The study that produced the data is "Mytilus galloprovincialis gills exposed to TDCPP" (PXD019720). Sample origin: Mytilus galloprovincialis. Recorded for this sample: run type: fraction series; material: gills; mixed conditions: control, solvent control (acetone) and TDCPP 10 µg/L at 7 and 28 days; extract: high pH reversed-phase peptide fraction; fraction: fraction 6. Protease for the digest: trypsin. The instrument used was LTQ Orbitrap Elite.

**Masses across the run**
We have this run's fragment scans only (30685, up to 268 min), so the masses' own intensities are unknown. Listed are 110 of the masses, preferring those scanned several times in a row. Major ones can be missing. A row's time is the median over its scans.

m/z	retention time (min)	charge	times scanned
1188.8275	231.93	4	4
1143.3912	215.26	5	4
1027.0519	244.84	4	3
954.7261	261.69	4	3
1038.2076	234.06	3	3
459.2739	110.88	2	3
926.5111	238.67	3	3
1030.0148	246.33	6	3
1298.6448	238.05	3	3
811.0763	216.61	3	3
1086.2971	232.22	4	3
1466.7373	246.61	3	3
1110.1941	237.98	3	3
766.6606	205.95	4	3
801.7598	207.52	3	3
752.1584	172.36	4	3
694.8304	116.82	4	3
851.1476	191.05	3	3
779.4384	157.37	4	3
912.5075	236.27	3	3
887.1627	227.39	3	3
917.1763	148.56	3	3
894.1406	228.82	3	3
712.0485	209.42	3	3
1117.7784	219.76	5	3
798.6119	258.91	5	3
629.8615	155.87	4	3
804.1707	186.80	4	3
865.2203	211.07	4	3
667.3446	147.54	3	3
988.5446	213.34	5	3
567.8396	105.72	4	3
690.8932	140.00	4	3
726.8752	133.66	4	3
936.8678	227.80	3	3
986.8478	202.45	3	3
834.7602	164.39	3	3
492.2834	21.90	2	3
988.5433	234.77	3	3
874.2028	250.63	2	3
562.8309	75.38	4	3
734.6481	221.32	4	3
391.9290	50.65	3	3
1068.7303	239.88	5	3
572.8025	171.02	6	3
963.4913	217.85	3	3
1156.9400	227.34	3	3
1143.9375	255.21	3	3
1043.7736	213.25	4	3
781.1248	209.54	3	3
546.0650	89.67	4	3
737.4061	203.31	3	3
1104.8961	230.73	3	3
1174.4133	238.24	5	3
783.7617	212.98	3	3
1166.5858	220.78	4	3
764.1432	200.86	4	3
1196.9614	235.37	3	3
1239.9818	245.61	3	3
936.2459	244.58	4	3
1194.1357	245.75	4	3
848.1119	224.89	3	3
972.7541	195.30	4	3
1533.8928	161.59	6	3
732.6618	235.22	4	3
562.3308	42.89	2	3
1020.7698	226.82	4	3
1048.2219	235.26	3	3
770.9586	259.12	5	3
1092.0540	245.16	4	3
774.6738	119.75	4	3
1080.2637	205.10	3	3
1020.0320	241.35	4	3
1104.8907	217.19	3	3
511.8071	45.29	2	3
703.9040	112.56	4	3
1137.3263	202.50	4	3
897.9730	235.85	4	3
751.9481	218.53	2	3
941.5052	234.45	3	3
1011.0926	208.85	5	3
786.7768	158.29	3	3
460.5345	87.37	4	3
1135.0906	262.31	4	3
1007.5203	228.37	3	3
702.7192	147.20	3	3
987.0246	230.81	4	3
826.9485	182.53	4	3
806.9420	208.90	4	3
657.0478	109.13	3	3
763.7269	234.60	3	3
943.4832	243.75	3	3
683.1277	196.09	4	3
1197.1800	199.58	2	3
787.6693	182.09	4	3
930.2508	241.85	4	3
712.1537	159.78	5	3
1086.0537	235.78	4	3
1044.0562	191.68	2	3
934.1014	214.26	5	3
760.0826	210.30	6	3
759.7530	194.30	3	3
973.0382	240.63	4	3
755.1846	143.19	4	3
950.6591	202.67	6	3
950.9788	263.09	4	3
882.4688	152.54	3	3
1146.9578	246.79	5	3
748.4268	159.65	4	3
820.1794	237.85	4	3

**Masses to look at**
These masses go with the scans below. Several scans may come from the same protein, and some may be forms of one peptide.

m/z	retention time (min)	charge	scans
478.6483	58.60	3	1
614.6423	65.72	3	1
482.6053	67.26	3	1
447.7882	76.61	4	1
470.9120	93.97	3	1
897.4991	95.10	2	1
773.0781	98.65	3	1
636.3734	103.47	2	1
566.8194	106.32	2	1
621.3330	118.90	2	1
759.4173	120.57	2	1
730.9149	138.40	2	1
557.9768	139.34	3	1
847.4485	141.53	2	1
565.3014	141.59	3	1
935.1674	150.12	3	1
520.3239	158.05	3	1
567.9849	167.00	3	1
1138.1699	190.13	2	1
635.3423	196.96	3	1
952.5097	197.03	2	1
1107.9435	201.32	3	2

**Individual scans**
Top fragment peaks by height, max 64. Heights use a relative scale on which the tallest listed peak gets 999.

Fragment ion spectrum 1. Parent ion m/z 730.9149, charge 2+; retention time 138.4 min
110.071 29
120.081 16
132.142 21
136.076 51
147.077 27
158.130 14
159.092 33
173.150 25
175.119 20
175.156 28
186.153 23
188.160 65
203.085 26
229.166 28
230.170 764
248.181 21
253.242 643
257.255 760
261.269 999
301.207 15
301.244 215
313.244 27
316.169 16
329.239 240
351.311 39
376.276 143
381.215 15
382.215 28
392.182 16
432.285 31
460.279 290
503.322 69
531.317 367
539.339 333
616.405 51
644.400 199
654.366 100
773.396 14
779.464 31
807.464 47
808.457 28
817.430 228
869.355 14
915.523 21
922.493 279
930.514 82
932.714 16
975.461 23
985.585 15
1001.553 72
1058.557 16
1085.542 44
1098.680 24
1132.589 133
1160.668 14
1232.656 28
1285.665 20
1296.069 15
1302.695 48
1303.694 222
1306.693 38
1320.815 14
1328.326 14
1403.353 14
Annotation: 376.276: y1+; 539.339: y2+; 654.366: y3+; 817.430: y4+; 930.514: y5+; 1001.553: y6+; 1132.589: y7+; 329.239: b1+; 460.279: b2+; 531.317: b3+; 644.400: b4+; 807.464: b5+; 922.493: b6+; 301.244: a1+; 432.285: a2+; 503.322: a3+; 616.405: a4+; 779.464: a5+; 203.085: int(MA); 316.169: int(MAI); 392.182: int(IYD); 136.076: imm. Y; 230.170: intact tag
ID: (tmt)-VMAIYDYK(tmt) [very high]
Source protein: Spectrin alpha (MGAL_10B045158, A0A8B6D810)

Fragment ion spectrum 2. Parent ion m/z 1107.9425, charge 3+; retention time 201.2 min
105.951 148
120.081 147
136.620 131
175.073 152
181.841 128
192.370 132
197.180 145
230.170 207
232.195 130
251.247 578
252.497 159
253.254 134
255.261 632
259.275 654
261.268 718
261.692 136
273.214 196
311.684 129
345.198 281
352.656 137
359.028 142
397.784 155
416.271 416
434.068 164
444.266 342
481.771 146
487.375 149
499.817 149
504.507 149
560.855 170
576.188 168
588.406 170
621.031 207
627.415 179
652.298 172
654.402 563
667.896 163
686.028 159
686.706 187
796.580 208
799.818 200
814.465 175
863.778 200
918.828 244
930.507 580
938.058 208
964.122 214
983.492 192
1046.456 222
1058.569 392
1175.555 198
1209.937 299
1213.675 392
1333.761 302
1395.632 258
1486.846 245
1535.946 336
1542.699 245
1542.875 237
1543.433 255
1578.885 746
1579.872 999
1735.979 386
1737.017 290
Annotation: 814.465: y4+; 345.198: b1+; 444.266: b2+; 654.402: b4+; 930.507: b6+; 1058.569: b7+; 416.271: a2+; 120.081: imm. F; 230.170: intact tag
ID: (tmt)-DVPIFEQINWDPPK(tmt)EQLYQFK(tmt) [high]
Source protein: Glycoside hydrolase family 13 N-terminal domain-containing protein (MGAL_10B043786, A0A8B6GUK5)

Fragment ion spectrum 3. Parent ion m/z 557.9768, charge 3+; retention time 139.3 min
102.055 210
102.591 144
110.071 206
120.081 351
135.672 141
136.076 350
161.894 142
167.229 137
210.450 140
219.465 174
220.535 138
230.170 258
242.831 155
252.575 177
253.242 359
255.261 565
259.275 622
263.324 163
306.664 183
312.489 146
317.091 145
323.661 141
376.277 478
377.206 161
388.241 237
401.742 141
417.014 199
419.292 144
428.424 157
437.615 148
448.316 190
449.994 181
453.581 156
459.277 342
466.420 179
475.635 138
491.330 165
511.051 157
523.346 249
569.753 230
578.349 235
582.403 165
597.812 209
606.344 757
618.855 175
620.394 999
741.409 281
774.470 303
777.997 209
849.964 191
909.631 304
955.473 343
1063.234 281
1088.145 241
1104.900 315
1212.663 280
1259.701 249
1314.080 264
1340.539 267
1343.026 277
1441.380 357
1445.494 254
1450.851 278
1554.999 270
Annotation: 376.277: y1+; 523.346: y2+; 620.394: y3+; 774.470: y5+; 388.241: b2+; 459.277: b3+; 606.344: b4+; 955.473: b7+; 578.349: a4+; 102.055: imm. E; 120.081: imm. F; 136.076: imm. Y; 230.170: intact tag
ID: (tmt)-SAAFYEGPPFK(tmt) [very high]
Source protein: Actin-interacting protein 1 (MGAL_10B076930, A0A8B6HDB4)

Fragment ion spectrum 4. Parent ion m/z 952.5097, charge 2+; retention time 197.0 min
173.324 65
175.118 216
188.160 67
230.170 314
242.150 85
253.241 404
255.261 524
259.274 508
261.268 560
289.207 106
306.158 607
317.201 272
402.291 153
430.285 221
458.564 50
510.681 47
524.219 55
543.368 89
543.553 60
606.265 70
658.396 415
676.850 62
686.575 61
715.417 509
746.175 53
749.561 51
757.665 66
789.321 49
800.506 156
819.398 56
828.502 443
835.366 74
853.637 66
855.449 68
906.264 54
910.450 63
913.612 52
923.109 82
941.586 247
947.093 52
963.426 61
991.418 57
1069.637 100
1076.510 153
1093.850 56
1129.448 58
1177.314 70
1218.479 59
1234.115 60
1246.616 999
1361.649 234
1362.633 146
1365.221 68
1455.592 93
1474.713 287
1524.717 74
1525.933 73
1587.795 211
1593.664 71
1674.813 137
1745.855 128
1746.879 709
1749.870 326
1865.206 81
Annotation: 175.118: y1+; 306.158: y2+; 606.265: y5+; 835.366: y7+; 963.426: y8+; 1076.510: y9+; 1246.616: y11+; 1361.649: y12+; 1474.713: y13+; 1587.795: y14+; 317.201: b1+; 430.285: b2+; 543.368: b3+; 658.396: b4+; 715.417: b5+; 828.502: b6+; 941.586: b7+; 1069.637: b8+; 289.207: a1+; 402.291: a2+; 800.506: a6+; 242.150: int(LQ); 230.170: intact tag
ID: (tmt)-SLIDGILQQTANDMR [very high]
Source protein: Tektin (MGAL_10B025588, A0A8B6GPN2)

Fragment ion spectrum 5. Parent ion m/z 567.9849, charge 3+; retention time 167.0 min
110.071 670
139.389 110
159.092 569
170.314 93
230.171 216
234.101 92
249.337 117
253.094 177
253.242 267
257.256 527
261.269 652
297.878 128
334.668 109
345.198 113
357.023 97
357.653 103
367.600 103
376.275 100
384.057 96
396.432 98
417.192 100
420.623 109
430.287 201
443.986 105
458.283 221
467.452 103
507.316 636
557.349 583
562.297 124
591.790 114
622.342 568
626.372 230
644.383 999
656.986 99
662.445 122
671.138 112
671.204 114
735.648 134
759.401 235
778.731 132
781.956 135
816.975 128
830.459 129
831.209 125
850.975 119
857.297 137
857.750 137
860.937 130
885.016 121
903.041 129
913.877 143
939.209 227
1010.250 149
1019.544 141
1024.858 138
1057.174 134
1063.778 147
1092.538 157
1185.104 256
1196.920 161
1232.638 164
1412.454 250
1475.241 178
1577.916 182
Annotation: 376.275: y1+; 507.316: y2+; 622.342: y3+; 759.401: y4+; 345.198: b1+; 458.283: b2+; 557.349: b3+; 644.383: b4+; 830.459: b5+; 626.372: b4-H2O+; 430.287: a2+; 110.071: imm. H; 159.092: imm. W; 230.171: intact tag
ID: (tmt)-DLVSWIHDMK(tmt) [very high]
Source protein: Spectrin alpha (MGAL_10B045158, A0A8B6D810)

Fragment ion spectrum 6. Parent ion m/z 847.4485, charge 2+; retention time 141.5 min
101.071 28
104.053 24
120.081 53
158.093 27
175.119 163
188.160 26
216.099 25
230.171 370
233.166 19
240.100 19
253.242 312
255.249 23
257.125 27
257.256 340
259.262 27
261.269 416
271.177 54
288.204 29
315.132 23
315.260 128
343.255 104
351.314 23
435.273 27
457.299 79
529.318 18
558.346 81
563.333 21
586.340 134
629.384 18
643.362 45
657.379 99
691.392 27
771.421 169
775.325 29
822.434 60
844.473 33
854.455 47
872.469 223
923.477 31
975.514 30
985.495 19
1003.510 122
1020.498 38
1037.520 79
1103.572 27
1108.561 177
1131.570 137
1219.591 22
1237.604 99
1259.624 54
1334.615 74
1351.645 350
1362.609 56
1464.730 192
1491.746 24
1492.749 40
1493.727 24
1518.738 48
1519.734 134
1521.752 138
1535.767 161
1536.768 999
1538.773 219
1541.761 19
Annotation: 175.119: y1+; 288.204: y2+; 435.273: y3+; 563.333: y4+; 691.392: y5+; 822.434: y6+; 923.477: y7+; 1037.520: y8+; 1108.561: y9+; 1237.604: y10+; 1351.645: y11+; 343.255: b1+; 457.299: b2+; 586.340: b3+; 657.379: b4+; 771.421: b5+; 872.469: b6+; 1003.510: b7+; 1131.570: b8+; 1259.624: b9+; 158.093: y1-NH3+; 271.177: y2-NH3+; 1020.498: y8-NH3+; 1219.591: y10-H2O+; 1334.615: y11-NH3+; 854.455: b6-H2O+; 985.495: b7-H2O+; 315.260: a1+; 558.346: a3+; 629.384: a4+; 844.473: a6+; 975.514: a7+; 1103.572: a8+; 216.099: int(NT); 257.125: int(QQ); 315.132: int(NEA); 101.071: imm. Q; 104.053: imm. M; 120.081: imm. F; 230.171: intact tag
ID: (tmt)-LNEANTMQQFLR [very high]
Source protein: Spectrin alpha (MGAL_10B045158, A0A8B6D810)

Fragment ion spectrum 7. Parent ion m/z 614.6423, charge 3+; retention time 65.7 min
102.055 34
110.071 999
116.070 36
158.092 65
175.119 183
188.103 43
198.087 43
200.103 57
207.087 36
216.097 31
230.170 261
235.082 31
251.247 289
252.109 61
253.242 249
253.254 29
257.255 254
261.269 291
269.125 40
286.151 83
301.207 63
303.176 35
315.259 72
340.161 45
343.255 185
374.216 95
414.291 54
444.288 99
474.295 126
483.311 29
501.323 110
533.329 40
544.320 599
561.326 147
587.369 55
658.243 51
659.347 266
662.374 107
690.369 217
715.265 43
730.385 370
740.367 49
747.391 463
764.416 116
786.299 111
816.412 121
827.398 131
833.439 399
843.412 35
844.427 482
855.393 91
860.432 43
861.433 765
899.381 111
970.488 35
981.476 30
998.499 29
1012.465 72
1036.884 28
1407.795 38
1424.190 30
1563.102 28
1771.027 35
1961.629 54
Annotation: 175.119: y1+; 303.176: y2+; 374.216: y3+; 544.320: y5+; 659.347: y6+; 730.385: y7+; 844.427: y8+; 343.255: b1+; 474.295: b2+; 561.326: b3+; 690.369: b4+; 747.391: b5+; 861.433: b6+; 998.499: b7+; 158.092: y1-NH3+; 286.151: y2-NH3+; 827.398: y8-NH3+; 315.259: a1+; 533.329: a3+; 662.374: a4+; 833.439: a6+; 200.103: int(AQ); 252.109: int(NH); 102.055: imm. E; 110.071: imm. H; 230.170: intact tag
ID: (tmt)-LMSEGNHNADGIAQR [very high]
Source protein: Spectrin alpha (MGAL_10B045158, A0A8B6D810)

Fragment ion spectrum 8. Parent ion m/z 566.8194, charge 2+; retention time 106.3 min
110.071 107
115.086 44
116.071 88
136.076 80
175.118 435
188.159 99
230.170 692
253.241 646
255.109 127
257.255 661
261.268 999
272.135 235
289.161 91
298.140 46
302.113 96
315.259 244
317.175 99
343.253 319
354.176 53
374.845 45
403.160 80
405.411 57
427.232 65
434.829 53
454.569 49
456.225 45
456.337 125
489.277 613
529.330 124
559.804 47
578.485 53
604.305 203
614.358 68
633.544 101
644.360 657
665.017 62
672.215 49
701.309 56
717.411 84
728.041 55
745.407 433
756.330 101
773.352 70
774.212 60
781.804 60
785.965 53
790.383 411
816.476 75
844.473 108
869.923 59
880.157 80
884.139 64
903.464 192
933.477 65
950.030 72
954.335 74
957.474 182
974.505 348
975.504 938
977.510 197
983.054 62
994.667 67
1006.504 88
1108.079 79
Annotation: 175.118: y1+; 289.161: y2+; 489.277: y4+; 604.305: y5+; 790.383: y6+; 343.253: b1+; 529.330: b2+; 644.360: b3+; 745.407: b4+; 844.473: b5+; 272.135: y2-NH3+; 773.352: y6-NH3+; 315.259: a1+; 717.411: a4+; 816.476: a5+; 403.160: int(WDT); 230.170: intact tag
ID: (tmt)-IWDTVNR [very high]
Source protein: Actin-interacting protein 1 (MGAL_10B076930, A0A8B6HDB4)

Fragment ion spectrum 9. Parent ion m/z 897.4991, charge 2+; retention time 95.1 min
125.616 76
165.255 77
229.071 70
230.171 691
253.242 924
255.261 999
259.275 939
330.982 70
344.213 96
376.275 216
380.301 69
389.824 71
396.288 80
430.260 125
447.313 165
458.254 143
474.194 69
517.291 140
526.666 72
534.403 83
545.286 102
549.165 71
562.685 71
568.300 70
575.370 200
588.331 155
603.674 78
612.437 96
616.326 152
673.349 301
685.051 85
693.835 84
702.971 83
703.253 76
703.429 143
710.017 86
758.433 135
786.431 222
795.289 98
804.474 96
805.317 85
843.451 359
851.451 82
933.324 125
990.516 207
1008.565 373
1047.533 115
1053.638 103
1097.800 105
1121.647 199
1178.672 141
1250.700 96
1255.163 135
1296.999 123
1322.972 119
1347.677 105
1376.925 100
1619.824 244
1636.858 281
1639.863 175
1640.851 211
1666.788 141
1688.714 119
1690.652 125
Annotation: 376.275: y1+; 447.313: y2+; 575.370: y4+; 703.429: y5+; 804.474: y6+; 1008.565: y8+; 1121.647: y9+; 1178.672: y10+; 344.213: b1+; 458.254: b2+; 545.286: b3+; 616.326: b4+; 673.349: b5+; 786.431: b6+; 843.451: b7+; 990.516: b8+; 1347.677: b12+; 430.260: a2+; 517.291: a3+; 588.331: a4+; 758.433: a6+; 230.171: intact tag
ID: (tmt)-NNSAGLGFTQGAAK(tmt) [very high]
Source protein: Tektin (MGAL_10B025588, A0A8B6GPN2)

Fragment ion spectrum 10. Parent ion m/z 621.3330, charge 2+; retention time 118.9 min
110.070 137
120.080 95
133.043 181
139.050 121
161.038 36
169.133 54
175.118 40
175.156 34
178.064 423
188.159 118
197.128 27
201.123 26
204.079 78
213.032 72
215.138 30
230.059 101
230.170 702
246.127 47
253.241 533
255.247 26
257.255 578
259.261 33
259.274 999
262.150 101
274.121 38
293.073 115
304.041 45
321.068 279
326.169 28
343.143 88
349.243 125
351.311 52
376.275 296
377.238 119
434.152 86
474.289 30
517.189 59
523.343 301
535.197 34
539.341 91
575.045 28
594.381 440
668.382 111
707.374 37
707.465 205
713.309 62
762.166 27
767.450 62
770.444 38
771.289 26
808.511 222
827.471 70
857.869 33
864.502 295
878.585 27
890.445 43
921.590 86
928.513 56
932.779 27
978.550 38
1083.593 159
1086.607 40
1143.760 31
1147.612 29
Annotation: 376.275: y1+; 523.343: y2+; 594.381: y3+; 707.465: y4+; 808.511: y5+; 921.590: y6+; 321.068: b2+; 434.152: b3+; 535.197: b4+; 517.189: b4-H2O+; 133.043: a1+; 293.073: a2+; 120.080: imm. F; 230.170: intact tag
ID: C(cam)C(cam)LTIAFK(tmt) [very high]
Source protein: Actin-interacting protein 1 (MGAL_10B076930, A0A8B6HDB4)

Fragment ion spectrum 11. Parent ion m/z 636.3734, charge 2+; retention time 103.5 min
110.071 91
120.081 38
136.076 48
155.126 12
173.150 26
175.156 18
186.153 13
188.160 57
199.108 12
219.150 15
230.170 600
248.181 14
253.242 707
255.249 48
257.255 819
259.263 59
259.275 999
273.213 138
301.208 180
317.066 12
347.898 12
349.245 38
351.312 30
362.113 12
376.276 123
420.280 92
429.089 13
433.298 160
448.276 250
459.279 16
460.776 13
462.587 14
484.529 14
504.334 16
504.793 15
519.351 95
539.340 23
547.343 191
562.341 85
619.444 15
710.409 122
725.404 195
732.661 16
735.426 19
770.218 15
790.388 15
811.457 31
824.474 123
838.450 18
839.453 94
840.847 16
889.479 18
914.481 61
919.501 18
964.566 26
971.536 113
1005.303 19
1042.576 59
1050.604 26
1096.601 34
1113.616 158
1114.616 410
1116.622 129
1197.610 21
Annotation: 376.276: y1+; 433.298: y2+; 562.341: y3+; 725.404: y4+; 824.474: y5+; 971.536: y6+; 301.208: b1+; 448.276: b2+; 547.343: b3+; 710.409: b4+; 839.453: b5+; 273.213: a1+; 420.280: a2+; 519.351: a3+; 811.457: a5+; 120.081: imm. F; 136.076: imm. Y; 230.170: intact tag
ID: (tmt)-AFVYEGK(tmt) [very high]
Source protein: Actin-interacting protein 1 (MGAL_10B076930, A0A8B6HDB4)

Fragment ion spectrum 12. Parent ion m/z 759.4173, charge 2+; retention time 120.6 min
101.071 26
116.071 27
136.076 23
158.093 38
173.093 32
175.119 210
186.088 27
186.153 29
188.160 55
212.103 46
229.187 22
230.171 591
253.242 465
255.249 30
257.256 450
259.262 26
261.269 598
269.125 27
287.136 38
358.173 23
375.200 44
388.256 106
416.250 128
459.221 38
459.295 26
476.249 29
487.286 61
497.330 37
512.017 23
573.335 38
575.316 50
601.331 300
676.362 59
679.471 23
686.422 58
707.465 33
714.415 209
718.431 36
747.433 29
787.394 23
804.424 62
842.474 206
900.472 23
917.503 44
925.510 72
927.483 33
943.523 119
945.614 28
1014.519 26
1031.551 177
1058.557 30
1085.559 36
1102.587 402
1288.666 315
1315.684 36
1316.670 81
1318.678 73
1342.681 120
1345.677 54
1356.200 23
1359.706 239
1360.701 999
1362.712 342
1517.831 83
Annotation: 175.119: y1+; 375.200: y3+; 476.249: y4+; 575.316: y5+; 676.362: y6+; 804.424: y7+; 917.503: y8+; 1031.551: y9+; 1102.587: y10+; 416.250: b1+; 487.286: b2+; 601.331: b3+; 714.415: b4+; 842.474: b5+; 943.523: b6+; 158.093: y1-NH3+; 287.136: y2-NH3+; 358.173: y3-NH3+; 459.221: y4-NH3+; 787.394: y7-NH3+; 900.472: y8-NH3+; 1014.519: y9-NH3+; 1085.559: y10-NH3+; 925.510: b6-H2O+; 388.256: a1+; 459.295: a2+; 573.335: a3+; 686.422: a4+; 1517.831: precursor+; 101.071: imm. Q; 230.171: intact tag
ID: (tmt)-WANLQTVTAER [very high]
Source protein: Spectrin alpha (MGAL_10B045158, A0A8B6D810)

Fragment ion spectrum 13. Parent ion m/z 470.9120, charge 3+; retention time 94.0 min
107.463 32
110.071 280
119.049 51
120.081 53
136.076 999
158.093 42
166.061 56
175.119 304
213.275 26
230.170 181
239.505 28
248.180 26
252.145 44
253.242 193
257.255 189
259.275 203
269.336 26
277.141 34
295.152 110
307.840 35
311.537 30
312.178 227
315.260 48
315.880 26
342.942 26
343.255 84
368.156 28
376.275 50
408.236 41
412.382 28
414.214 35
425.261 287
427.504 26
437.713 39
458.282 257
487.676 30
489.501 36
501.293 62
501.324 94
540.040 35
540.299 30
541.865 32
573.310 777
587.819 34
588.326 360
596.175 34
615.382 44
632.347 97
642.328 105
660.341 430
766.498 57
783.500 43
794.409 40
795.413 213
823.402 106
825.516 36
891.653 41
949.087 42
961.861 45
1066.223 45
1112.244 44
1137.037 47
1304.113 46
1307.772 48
Annotation: 175.119: y1+; 312.178: y2+; 425.261: y3+; 588.326: y4+; 343.255: b1+; 458.282: b2+; 573.310: b3+; 660.341: b4+; 823.402: b5+; 158.093: y1-NH3+; 295.152: y2-NH3+; 408.236: y3-NH3+; 642.328: b4-H2O+; 315.260: a1+; 632.347: a4+; 795.413: a5+; 414.214: int(YLH); 110.071: imm. H; 136.076: imm. Y; 230.170: intact tag
ID: (tmt)-LDDSYYLHR [very high]
Source protein: Spectrin alpha (MGAL_10B045158, A0A8B6D810)

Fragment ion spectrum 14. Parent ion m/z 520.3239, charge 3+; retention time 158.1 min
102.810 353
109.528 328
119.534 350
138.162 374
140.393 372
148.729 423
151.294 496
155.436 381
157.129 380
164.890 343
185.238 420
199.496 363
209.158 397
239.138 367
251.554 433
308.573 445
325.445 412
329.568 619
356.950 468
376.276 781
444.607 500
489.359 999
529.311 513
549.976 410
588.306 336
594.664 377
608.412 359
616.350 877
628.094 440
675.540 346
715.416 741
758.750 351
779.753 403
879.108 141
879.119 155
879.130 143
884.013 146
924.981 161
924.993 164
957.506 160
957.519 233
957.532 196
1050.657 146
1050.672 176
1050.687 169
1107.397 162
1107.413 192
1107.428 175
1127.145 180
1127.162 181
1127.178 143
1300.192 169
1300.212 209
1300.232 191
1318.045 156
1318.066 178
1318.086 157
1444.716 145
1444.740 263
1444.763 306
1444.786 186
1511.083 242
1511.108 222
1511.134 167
Annotation: 376.276: y1+; 489.359: y2+; 616.350: b4+; 715.416: b5+; 957.519: b7+
ID: (tmt)-DLASVQNLLK(tmt) [very high]
Source protein: Spectrin alpha (MGAL_10B045158, A0A8B6D810)

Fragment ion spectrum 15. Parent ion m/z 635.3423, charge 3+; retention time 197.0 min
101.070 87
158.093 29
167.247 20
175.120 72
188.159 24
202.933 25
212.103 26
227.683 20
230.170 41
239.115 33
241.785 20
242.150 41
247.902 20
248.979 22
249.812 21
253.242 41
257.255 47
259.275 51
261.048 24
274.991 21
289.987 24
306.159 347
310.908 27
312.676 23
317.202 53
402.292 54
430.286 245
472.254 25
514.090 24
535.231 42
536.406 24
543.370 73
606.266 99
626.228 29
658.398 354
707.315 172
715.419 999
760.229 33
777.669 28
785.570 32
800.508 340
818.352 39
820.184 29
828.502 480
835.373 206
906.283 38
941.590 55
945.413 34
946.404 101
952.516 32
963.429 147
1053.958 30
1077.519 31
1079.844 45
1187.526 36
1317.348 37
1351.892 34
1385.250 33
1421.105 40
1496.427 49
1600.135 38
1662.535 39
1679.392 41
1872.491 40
The same neutral mass as scan 4, in a different charge state and at about the same time. The peaks in common include that scan's b5+, b6+, b7+, y1+, y2+, y5+, y7+ and y8+.
Annotation: 175.120: y1+; 306.159: y2+; 535.231: y4+; 606.266: y5+; 707.315: y6+; 835.373: y7+; 963.429: y8+; 317.202: b1+; 430.286: b2+; 543.370: b3+; 658.398: b4+; 715.419: b5+; 828.502: b6+; 941.590: b7+; 158.093: y1-NH3+; 818.352: y7-NH3+; 945.413: y8-H2O+; 946.404: y8-NH3+; 402.292: a2+; 800.508: a6+; 952.516: precursor++; 242.150: int(LQ); 101.070: imm. Q; 230.170: intact tag
ID: (tmt)-SLIDGILQQTANDMR [very high]
Source protein: Tektin (MGAL_10B025588, A0A8B6GPN2)

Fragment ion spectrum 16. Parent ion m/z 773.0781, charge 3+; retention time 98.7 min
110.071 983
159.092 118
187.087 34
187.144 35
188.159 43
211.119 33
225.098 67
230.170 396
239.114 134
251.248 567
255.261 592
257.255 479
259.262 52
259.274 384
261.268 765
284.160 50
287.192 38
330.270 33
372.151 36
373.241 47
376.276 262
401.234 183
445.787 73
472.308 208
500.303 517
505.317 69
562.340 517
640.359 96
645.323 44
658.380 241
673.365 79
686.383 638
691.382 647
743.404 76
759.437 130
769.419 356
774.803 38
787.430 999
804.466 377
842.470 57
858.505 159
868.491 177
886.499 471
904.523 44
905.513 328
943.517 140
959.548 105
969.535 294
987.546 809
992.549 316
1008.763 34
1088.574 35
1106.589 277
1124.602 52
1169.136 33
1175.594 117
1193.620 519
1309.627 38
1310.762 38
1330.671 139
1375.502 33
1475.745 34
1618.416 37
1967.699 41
Annotation: 376.276: y1+; 505.317: y2+; 562.340: y3+; 691.382: y4+; 804.466: y5+; 905.513: y6+; 992.549: y7+; 1106.589: y8+; 1193.620: y9+; 1330.671: y10+; 287.192: b1+; 401.234: b2+; 500.303: b3+; 686.383: b4+; 787.430: b5+; 886.499: b6+; 987.546: b7+; 1124.602: b8+; 673.365: y4-H2O+; 1088.574: y8-H2O+; 769.419: b5-H2O+; 868.491: b6-H2O+; 969.535: b7-H2O+; 373.241: a2+; 472.308: a3+; 759.437: a5+; 858.505: a6+; 959.548: a7+; 211.119: int(TH-CO); 225.098: int(HS); 239.114: int(TH); 110.071: imm. H; 159.092: imm. W; 230.170: intact tag
ID: (tmt)-GNVWTVTHSNSTIEGEK(tmt) [very high]
Source protein: Cytosolic fatty-acid binding proteins domain-containing protein (MGAL_10B073314, A0A8B6HHV6)

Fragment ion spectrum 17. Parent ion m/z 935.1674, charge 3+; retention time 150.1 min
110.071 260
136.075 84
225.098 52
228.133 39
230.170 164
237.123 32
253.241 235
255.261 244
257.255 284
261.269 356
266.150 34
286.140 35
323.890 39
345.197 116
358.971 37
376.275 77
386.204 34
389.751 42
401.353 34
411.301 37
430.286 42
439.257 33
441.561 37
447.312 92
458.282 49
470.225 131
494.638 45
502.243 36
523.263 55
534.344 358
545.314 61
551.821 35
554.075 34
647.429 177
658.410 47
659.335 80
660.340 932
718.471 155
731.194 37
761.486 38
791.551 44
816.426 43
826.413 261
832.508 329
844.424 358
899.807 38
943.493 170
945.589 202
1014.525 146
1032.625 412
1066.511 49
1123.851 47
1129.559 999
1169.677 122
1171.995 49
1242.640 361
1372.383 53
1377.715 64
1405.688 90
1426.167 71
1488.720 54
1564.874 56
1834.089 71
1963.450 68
Annotation: 376.275: y1+; 447.312: y2+; 534.344: y3+; 647.429: y4+; 718.471: y5+; 832.508: y6+; 945.589: y7+; 1032.625: y8+; 1169.677: y9+; 345.197: b1+; 458.282: b2+; 545.314: b3+; 660.340: b4+; 844.424: b6+; 943.493: b7+; 1014.525: b8+; 1129.559: b9+; 1242.640: b10+; 1405.688: b11+; 826.413: b6-H2O+; 430.286: a2+; 816.426: a6+; 1377.715: a11+; 225.098: int(HS); 228.133: int(LN); 286.140: int(VAD); 386.204: int(SLNA); 470.225: int(PSVAD); 110.071: imm. H; 136.075: imm. Y; 230.170: intact tag
ID: (tmt)-DISDPSVADIYTQHSLNAISAK(tmt) [very high]
Source protein: Actin-interacting protein 1 (MGAL_10B076930, A0A8B6HDB4)

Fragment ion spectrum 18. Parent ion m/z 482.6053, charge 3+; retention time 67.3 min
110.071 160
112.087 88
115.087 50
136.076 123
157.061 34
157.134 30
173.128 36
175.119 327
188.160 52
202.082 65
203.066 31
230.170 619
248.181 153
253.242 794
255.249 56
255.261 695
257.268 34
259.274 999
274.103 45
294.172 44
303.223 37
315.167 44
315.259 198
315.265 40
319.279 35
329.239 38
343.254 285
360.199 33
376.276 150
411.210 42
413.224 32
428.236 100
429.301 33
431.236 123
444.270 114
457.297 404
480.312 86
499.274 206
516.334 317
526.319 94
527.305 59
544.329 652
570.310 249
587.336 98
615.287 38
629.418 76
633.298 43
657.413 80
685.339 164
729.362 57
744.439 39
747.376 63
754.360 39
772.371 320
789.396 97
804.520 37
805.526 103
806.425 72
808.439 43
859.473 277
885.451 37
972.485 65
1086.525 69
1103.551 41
Annotation: 175.119: y1+; 587.336: y5+; 294.172: y5++; 789.396: y7+; 1103.551: y10+; 343.254: b1+; 457.297: b2+; 544.329: b3+; 657.413: b4+; 744.439: b5+; 859.473: b6+; 428.236: y3-NH3+; 499.274: y4-NH3+; 570.310: y5-NH3+; 685.339: y6-NH3+; 772.371: y7-NH3+; 885.451: y8-NH3+; 972.485: y9-NH3+; 1086.525: y10-NH3+; 526.319: b3-H2O+; 527.305: b3-NH3+; 315.259: a1+; 429.301: a2+; 516.334: a3+; 629.418: a4+; 202.082: int(NS); 203.066: int(SD); 274.103: int(SDA); 315.167: int(NSL); 413.224: int(AANR); 112.087: imm. R-NH3; 230.170: intact tag
ID: (tmt)-LNSLSDAANRR [very high]
Source protein: Spectrin alpha (MGAL_10B045158, A0A8B6D810)

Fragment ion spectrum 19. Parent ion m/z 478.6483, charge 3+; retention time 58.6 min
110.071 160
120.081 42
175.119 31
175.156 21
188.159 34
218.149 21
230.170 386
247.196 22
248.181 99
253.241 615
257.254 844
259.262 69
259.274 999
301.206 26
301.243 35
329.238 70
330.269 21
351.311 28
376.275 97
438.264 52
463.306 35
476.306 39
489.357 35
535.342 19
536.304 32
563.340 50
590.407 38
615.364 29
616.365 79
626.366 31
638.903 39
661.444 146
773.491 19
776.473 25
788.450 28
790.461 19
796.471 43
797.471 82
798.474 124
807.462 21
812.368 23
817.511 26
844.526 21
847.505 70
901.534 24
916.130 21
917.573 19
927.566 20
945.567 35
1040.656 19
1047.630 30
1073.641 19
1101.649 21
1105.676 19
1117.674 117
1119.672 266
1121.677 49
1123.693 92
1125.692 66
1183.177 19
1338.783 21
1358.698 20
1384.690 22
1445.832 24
Annotation: 376.275: y1+; 489.357: y2+; 590.407: y3+; 661.444: y4+; 776.473: y5+; 847.505: y6+; 773.491: b3+; 844.526: b4+; 945.567: b5+; 927.566: b5-H2O+; 1040.656: b6-H2O+; 917.573: a5+; 230.170: intact tag
ID: (tmt)-K(tmt)ADATIK(tmt) [high]
Source protein: Contactin associated protein-like 2 (MGAL_10B003110, A0A8B6G025)

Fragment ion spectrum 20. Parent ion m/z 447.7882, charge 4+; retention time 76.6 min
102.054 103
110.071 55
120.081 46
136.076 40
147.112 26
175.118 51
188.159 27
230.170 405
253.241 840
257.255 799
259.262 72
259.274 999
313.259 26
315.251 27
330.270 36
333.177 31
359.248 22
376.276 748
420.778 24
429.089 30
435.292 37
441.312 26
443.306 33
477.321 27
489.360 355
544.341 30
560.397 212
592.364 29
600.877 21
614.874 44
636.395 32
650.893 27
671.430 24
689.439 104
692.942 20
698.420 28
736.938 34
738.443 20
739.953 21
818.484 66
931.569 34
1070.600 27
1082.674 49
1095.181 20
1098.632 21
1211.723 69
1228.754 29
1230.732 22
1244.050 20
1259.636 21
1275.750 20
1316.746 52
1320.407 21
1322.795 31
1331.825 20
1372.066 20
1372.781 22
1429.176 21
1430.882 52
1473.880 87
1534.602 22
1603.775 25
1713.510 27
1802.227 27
Annotation: 376.276: y1+; 489.360: y2+; 560.397: y3+; 689.439: y4+; 818.484: y5+; 931.569: y6+; 544.341: y7++; 614.874: b6++; 359.248: y1-NH3+; 671.430: y4-H2O+; 420.778: b3-NH3++; 477.321: b4-NH3++; 1082.674: b5-NH3+; 1211.723: b6-NH3+; 698.420: b8-NH3++; 102.054: imm. E; 230.170: intact tag
ID: (tmt)-K(tmt)NRLEEALK(tmt) [very high]
Source protein: Spectrin alpha (MGAL_10B045158, A0A8B6D810)

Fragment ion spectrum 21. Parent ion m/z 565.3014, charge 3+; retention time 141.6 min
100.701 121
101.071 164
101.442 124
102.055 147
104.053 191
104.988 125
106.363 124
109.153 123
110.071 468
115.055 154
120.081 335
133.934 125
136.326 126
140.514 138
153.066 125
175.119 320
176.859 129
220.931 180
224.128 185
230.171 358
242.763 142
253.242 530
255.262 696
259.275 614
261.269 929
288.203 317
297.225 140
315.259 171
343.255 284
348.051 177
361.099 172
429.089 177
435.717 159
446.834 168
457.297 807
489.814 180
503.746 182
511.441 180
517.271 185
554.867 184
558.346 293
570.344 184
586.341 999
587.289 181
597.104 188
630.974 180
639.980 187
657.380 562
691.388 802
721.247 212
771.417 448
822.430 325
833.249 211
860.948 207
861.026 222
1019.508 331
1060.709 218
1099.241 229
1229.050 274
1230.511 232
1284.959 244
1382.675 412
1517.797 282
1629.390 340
Same neutral mass as scan 6, in a different charge state and at about the same time. Shared peaks include that scan's b2+, b3+, b4+, b5+, y1+, y2+, y5+ and y6+.
Annotation: 175.119: y1+; 288.203: y2+; 691.388: y5+; 822.430: y6+; 343.255: b1+; 457.297: b2+; 586.341: b3+; 657.380: b4+; 771.417: b5+; 1019.508: y8-H2O+; 315.259: a1+; 558.346: a3+; 101.071: imm. Q; 102.055: imm. E; 104.053: imm. M; 120.081: imm. F; 230.171: intact tag
ID: (tmt)-LNEANTMQQFLR [very high]
Source protein: Spectrin alpha (MGAL_10B045158, A0A8B6D810)

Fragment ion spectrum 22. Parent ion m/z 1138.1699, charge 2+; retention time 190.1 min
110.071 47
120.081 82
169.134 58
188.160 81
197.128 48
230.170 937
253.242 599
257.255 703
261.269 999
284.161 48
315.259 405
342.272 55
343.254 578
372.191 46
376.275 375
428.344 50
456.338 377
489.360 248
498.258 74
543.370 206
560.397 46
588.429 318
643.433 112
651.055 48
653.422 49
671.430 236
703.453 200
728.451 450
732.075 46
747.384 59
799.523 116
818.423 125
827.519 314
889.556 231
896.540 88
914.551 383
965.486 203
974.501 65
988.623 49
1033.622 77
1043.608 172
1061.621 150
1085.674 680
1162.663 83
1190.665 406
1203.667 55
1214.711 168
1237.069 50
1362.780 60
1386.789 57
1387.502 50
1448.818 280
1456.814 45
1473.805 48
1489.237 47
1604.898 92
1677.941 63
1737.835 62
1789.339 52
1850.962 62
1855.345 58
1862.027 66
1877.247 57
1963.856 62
Annotation: 376.275: y1+; 489.360: y2+; 588.429: y3+; 703.453: y4+; 889.556: y6+; 988.623: y7+; 1085.674: y8+; 1214.711: y9+; 1448.818: y11+; 1604.898: y13+; 343.254: b1+; 456.338: b2+; 543.370: b3+; 671.430: b4+; 728.451: b5+; 827.519: b6+; 914.551: b7+; 1061.621: b8+; 1190.665: b9+; 1386.789: b11+; 1473.805: b12+; 653.422: b4-H2O+; 896.540: b7-H2O+; 1043.608: b8-H2O+; 315.259: a1+; 428.344: a2+; 643.433: a4+; 799.523: a6+; 1033.622: a8+; 1162.663: a9+; 169.134: int(PV-CO); 197.128: int(PV); 284.161: int(PVS); 372.191: int(SQGV); 498.258: int(PVSVD); 120.081: imm. F; 230.170: intact tag
ID: (tmt)-IISQGVSFEPVSVDVLK(tmt) [very high]
Source protein: Actin-interacting protein 1 (MGAL_10B076930, A0A8B6HDB4)

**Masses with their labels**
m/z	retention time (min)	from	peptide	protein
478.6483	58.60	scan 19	(tmt)-K(tmt)ADATIK(tmt)	Contactin associated protein-like 2 (A0A8B6G025)
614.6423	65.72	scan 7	(tmt)-LMSEGNHNADGIAQR	Spectrin alpha (A0A8B6D810)
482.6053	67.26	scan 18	(tmt)-LNSLSDAANRR	Spectrin alpha (A0A8B6D810)
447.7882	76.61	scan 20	(tmt)-K(tmt)NRLEEALK(tmt)	Spectrin alpha (A0A8B6D810)
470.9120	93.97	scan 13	(tmt)-LDDSYYLHR	Spectrin alpha (A0A8B6D810)
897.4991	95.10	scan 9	(tmt)-NNSAGLGFTQGAAK(tmt)	Tektin (A0A8B6GPN2)
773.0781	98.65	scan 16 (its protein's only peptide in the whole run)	(tmt)-GNVWTVTHSNSTIEGEK(tmt)	Cytosolic fatty-acid binding proteins domain-containing protein (A0A8B6HHV6) (rests on one peptide)
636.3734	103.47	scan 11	(tmt)-AFVYEGK(tmt)	Actin-interacting protein 1 (A0A8B6HDB4)
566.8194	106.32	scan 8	(tmt)-IWDTVNR	Actin-interacting protein 1 (A0A8B6HDB4)
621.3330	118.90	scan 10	C(cam)C(cam)LTIAFK(tmt)	Actin-interacting protein 1 (A0A8B6HDB4)
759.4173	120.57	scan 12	(tmt)-WANLQTVTAER	Spectrin alpha (A0A8B6D810)
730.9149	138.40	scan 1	(tmt)-VMAIYDYK(tmt)	Spectrin alpha (A0A8B6D810)
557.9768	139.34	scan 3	(tmt)-SAAFYEGPPFK(tmt)	Actin-interacting protein 1 (A0A8B6HDB4)
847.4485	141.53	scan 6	(tmt)-LNEANTMQQFLR	Spectrin alpha (A0A8B6D810)
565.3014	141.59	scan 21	(tmt)-LNEANTMQQFLR	Spectrin alpha (A0A8B6D810)
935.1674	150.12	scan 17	(tmt)-DISDPSVADIYTQHSLNAISAK(tmt)	Actin-interacting protein 1 (A0A8B6HDB4)
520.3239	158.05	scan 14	(tmt)-DLASVQNLLK(tmt)	Spectrin alpha (A0A8B6D810)
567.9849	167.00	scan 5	(tmt)-DLVSWIHDMK(tmt)	Spectrin alpha (A0A8B6D810)
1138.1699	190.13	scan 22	(tmt)-IISQGVSFEPVSVDVLK(tmt)	Actin-interacting protein 1 (A0A8B6HDB4)
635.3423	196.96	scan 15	(tmt)-SLIDGILQQTANDMR	Tektin (A0A8B6GPN2)
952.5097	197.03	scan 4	(tmt)-SLIDGILQQTANDMR	Tektin (A0A8B6GPN2)
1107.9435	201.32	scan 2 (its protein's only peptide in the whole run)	(tmt)-DVPIFEQINWDPPK(tmt)EQLYQFK(tmt)	Glycoside hydrolase family 13 N-terminal domain-containing protein (A0A8B6GUK5) (rests on one peptide)

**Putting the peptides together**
- Scans 1, 5, 6, 7, 12, 13, 14, 18, 20 and 21: 9 peptides of Spectrin alpha (MGAL_10B045158, A0A8B6D810). These scans cover residues 360-368, 375-384, 786-794, 987-994, 1174-1184, 1646-1655, 1717-1728, 1893-1907 and 1915-1925 of its 2423 residues.
- Scans 3, 8, 10, 11, 17 and 22: 6 peptides of Actin-interacting protein 1 (MGAL_10B076930, A0A8B6HDB4). These scans cover residues 45-66, 85-91, 149-156, 171-181, 214-220 and 434-450 of its 599 residues.
- Scans 4, 9 and 15: 2 peptides of Tektin (MGAL_10B025588, A0A8B6GPN2). These scans cover residues 193-206 and 240-254 of its 402 residues.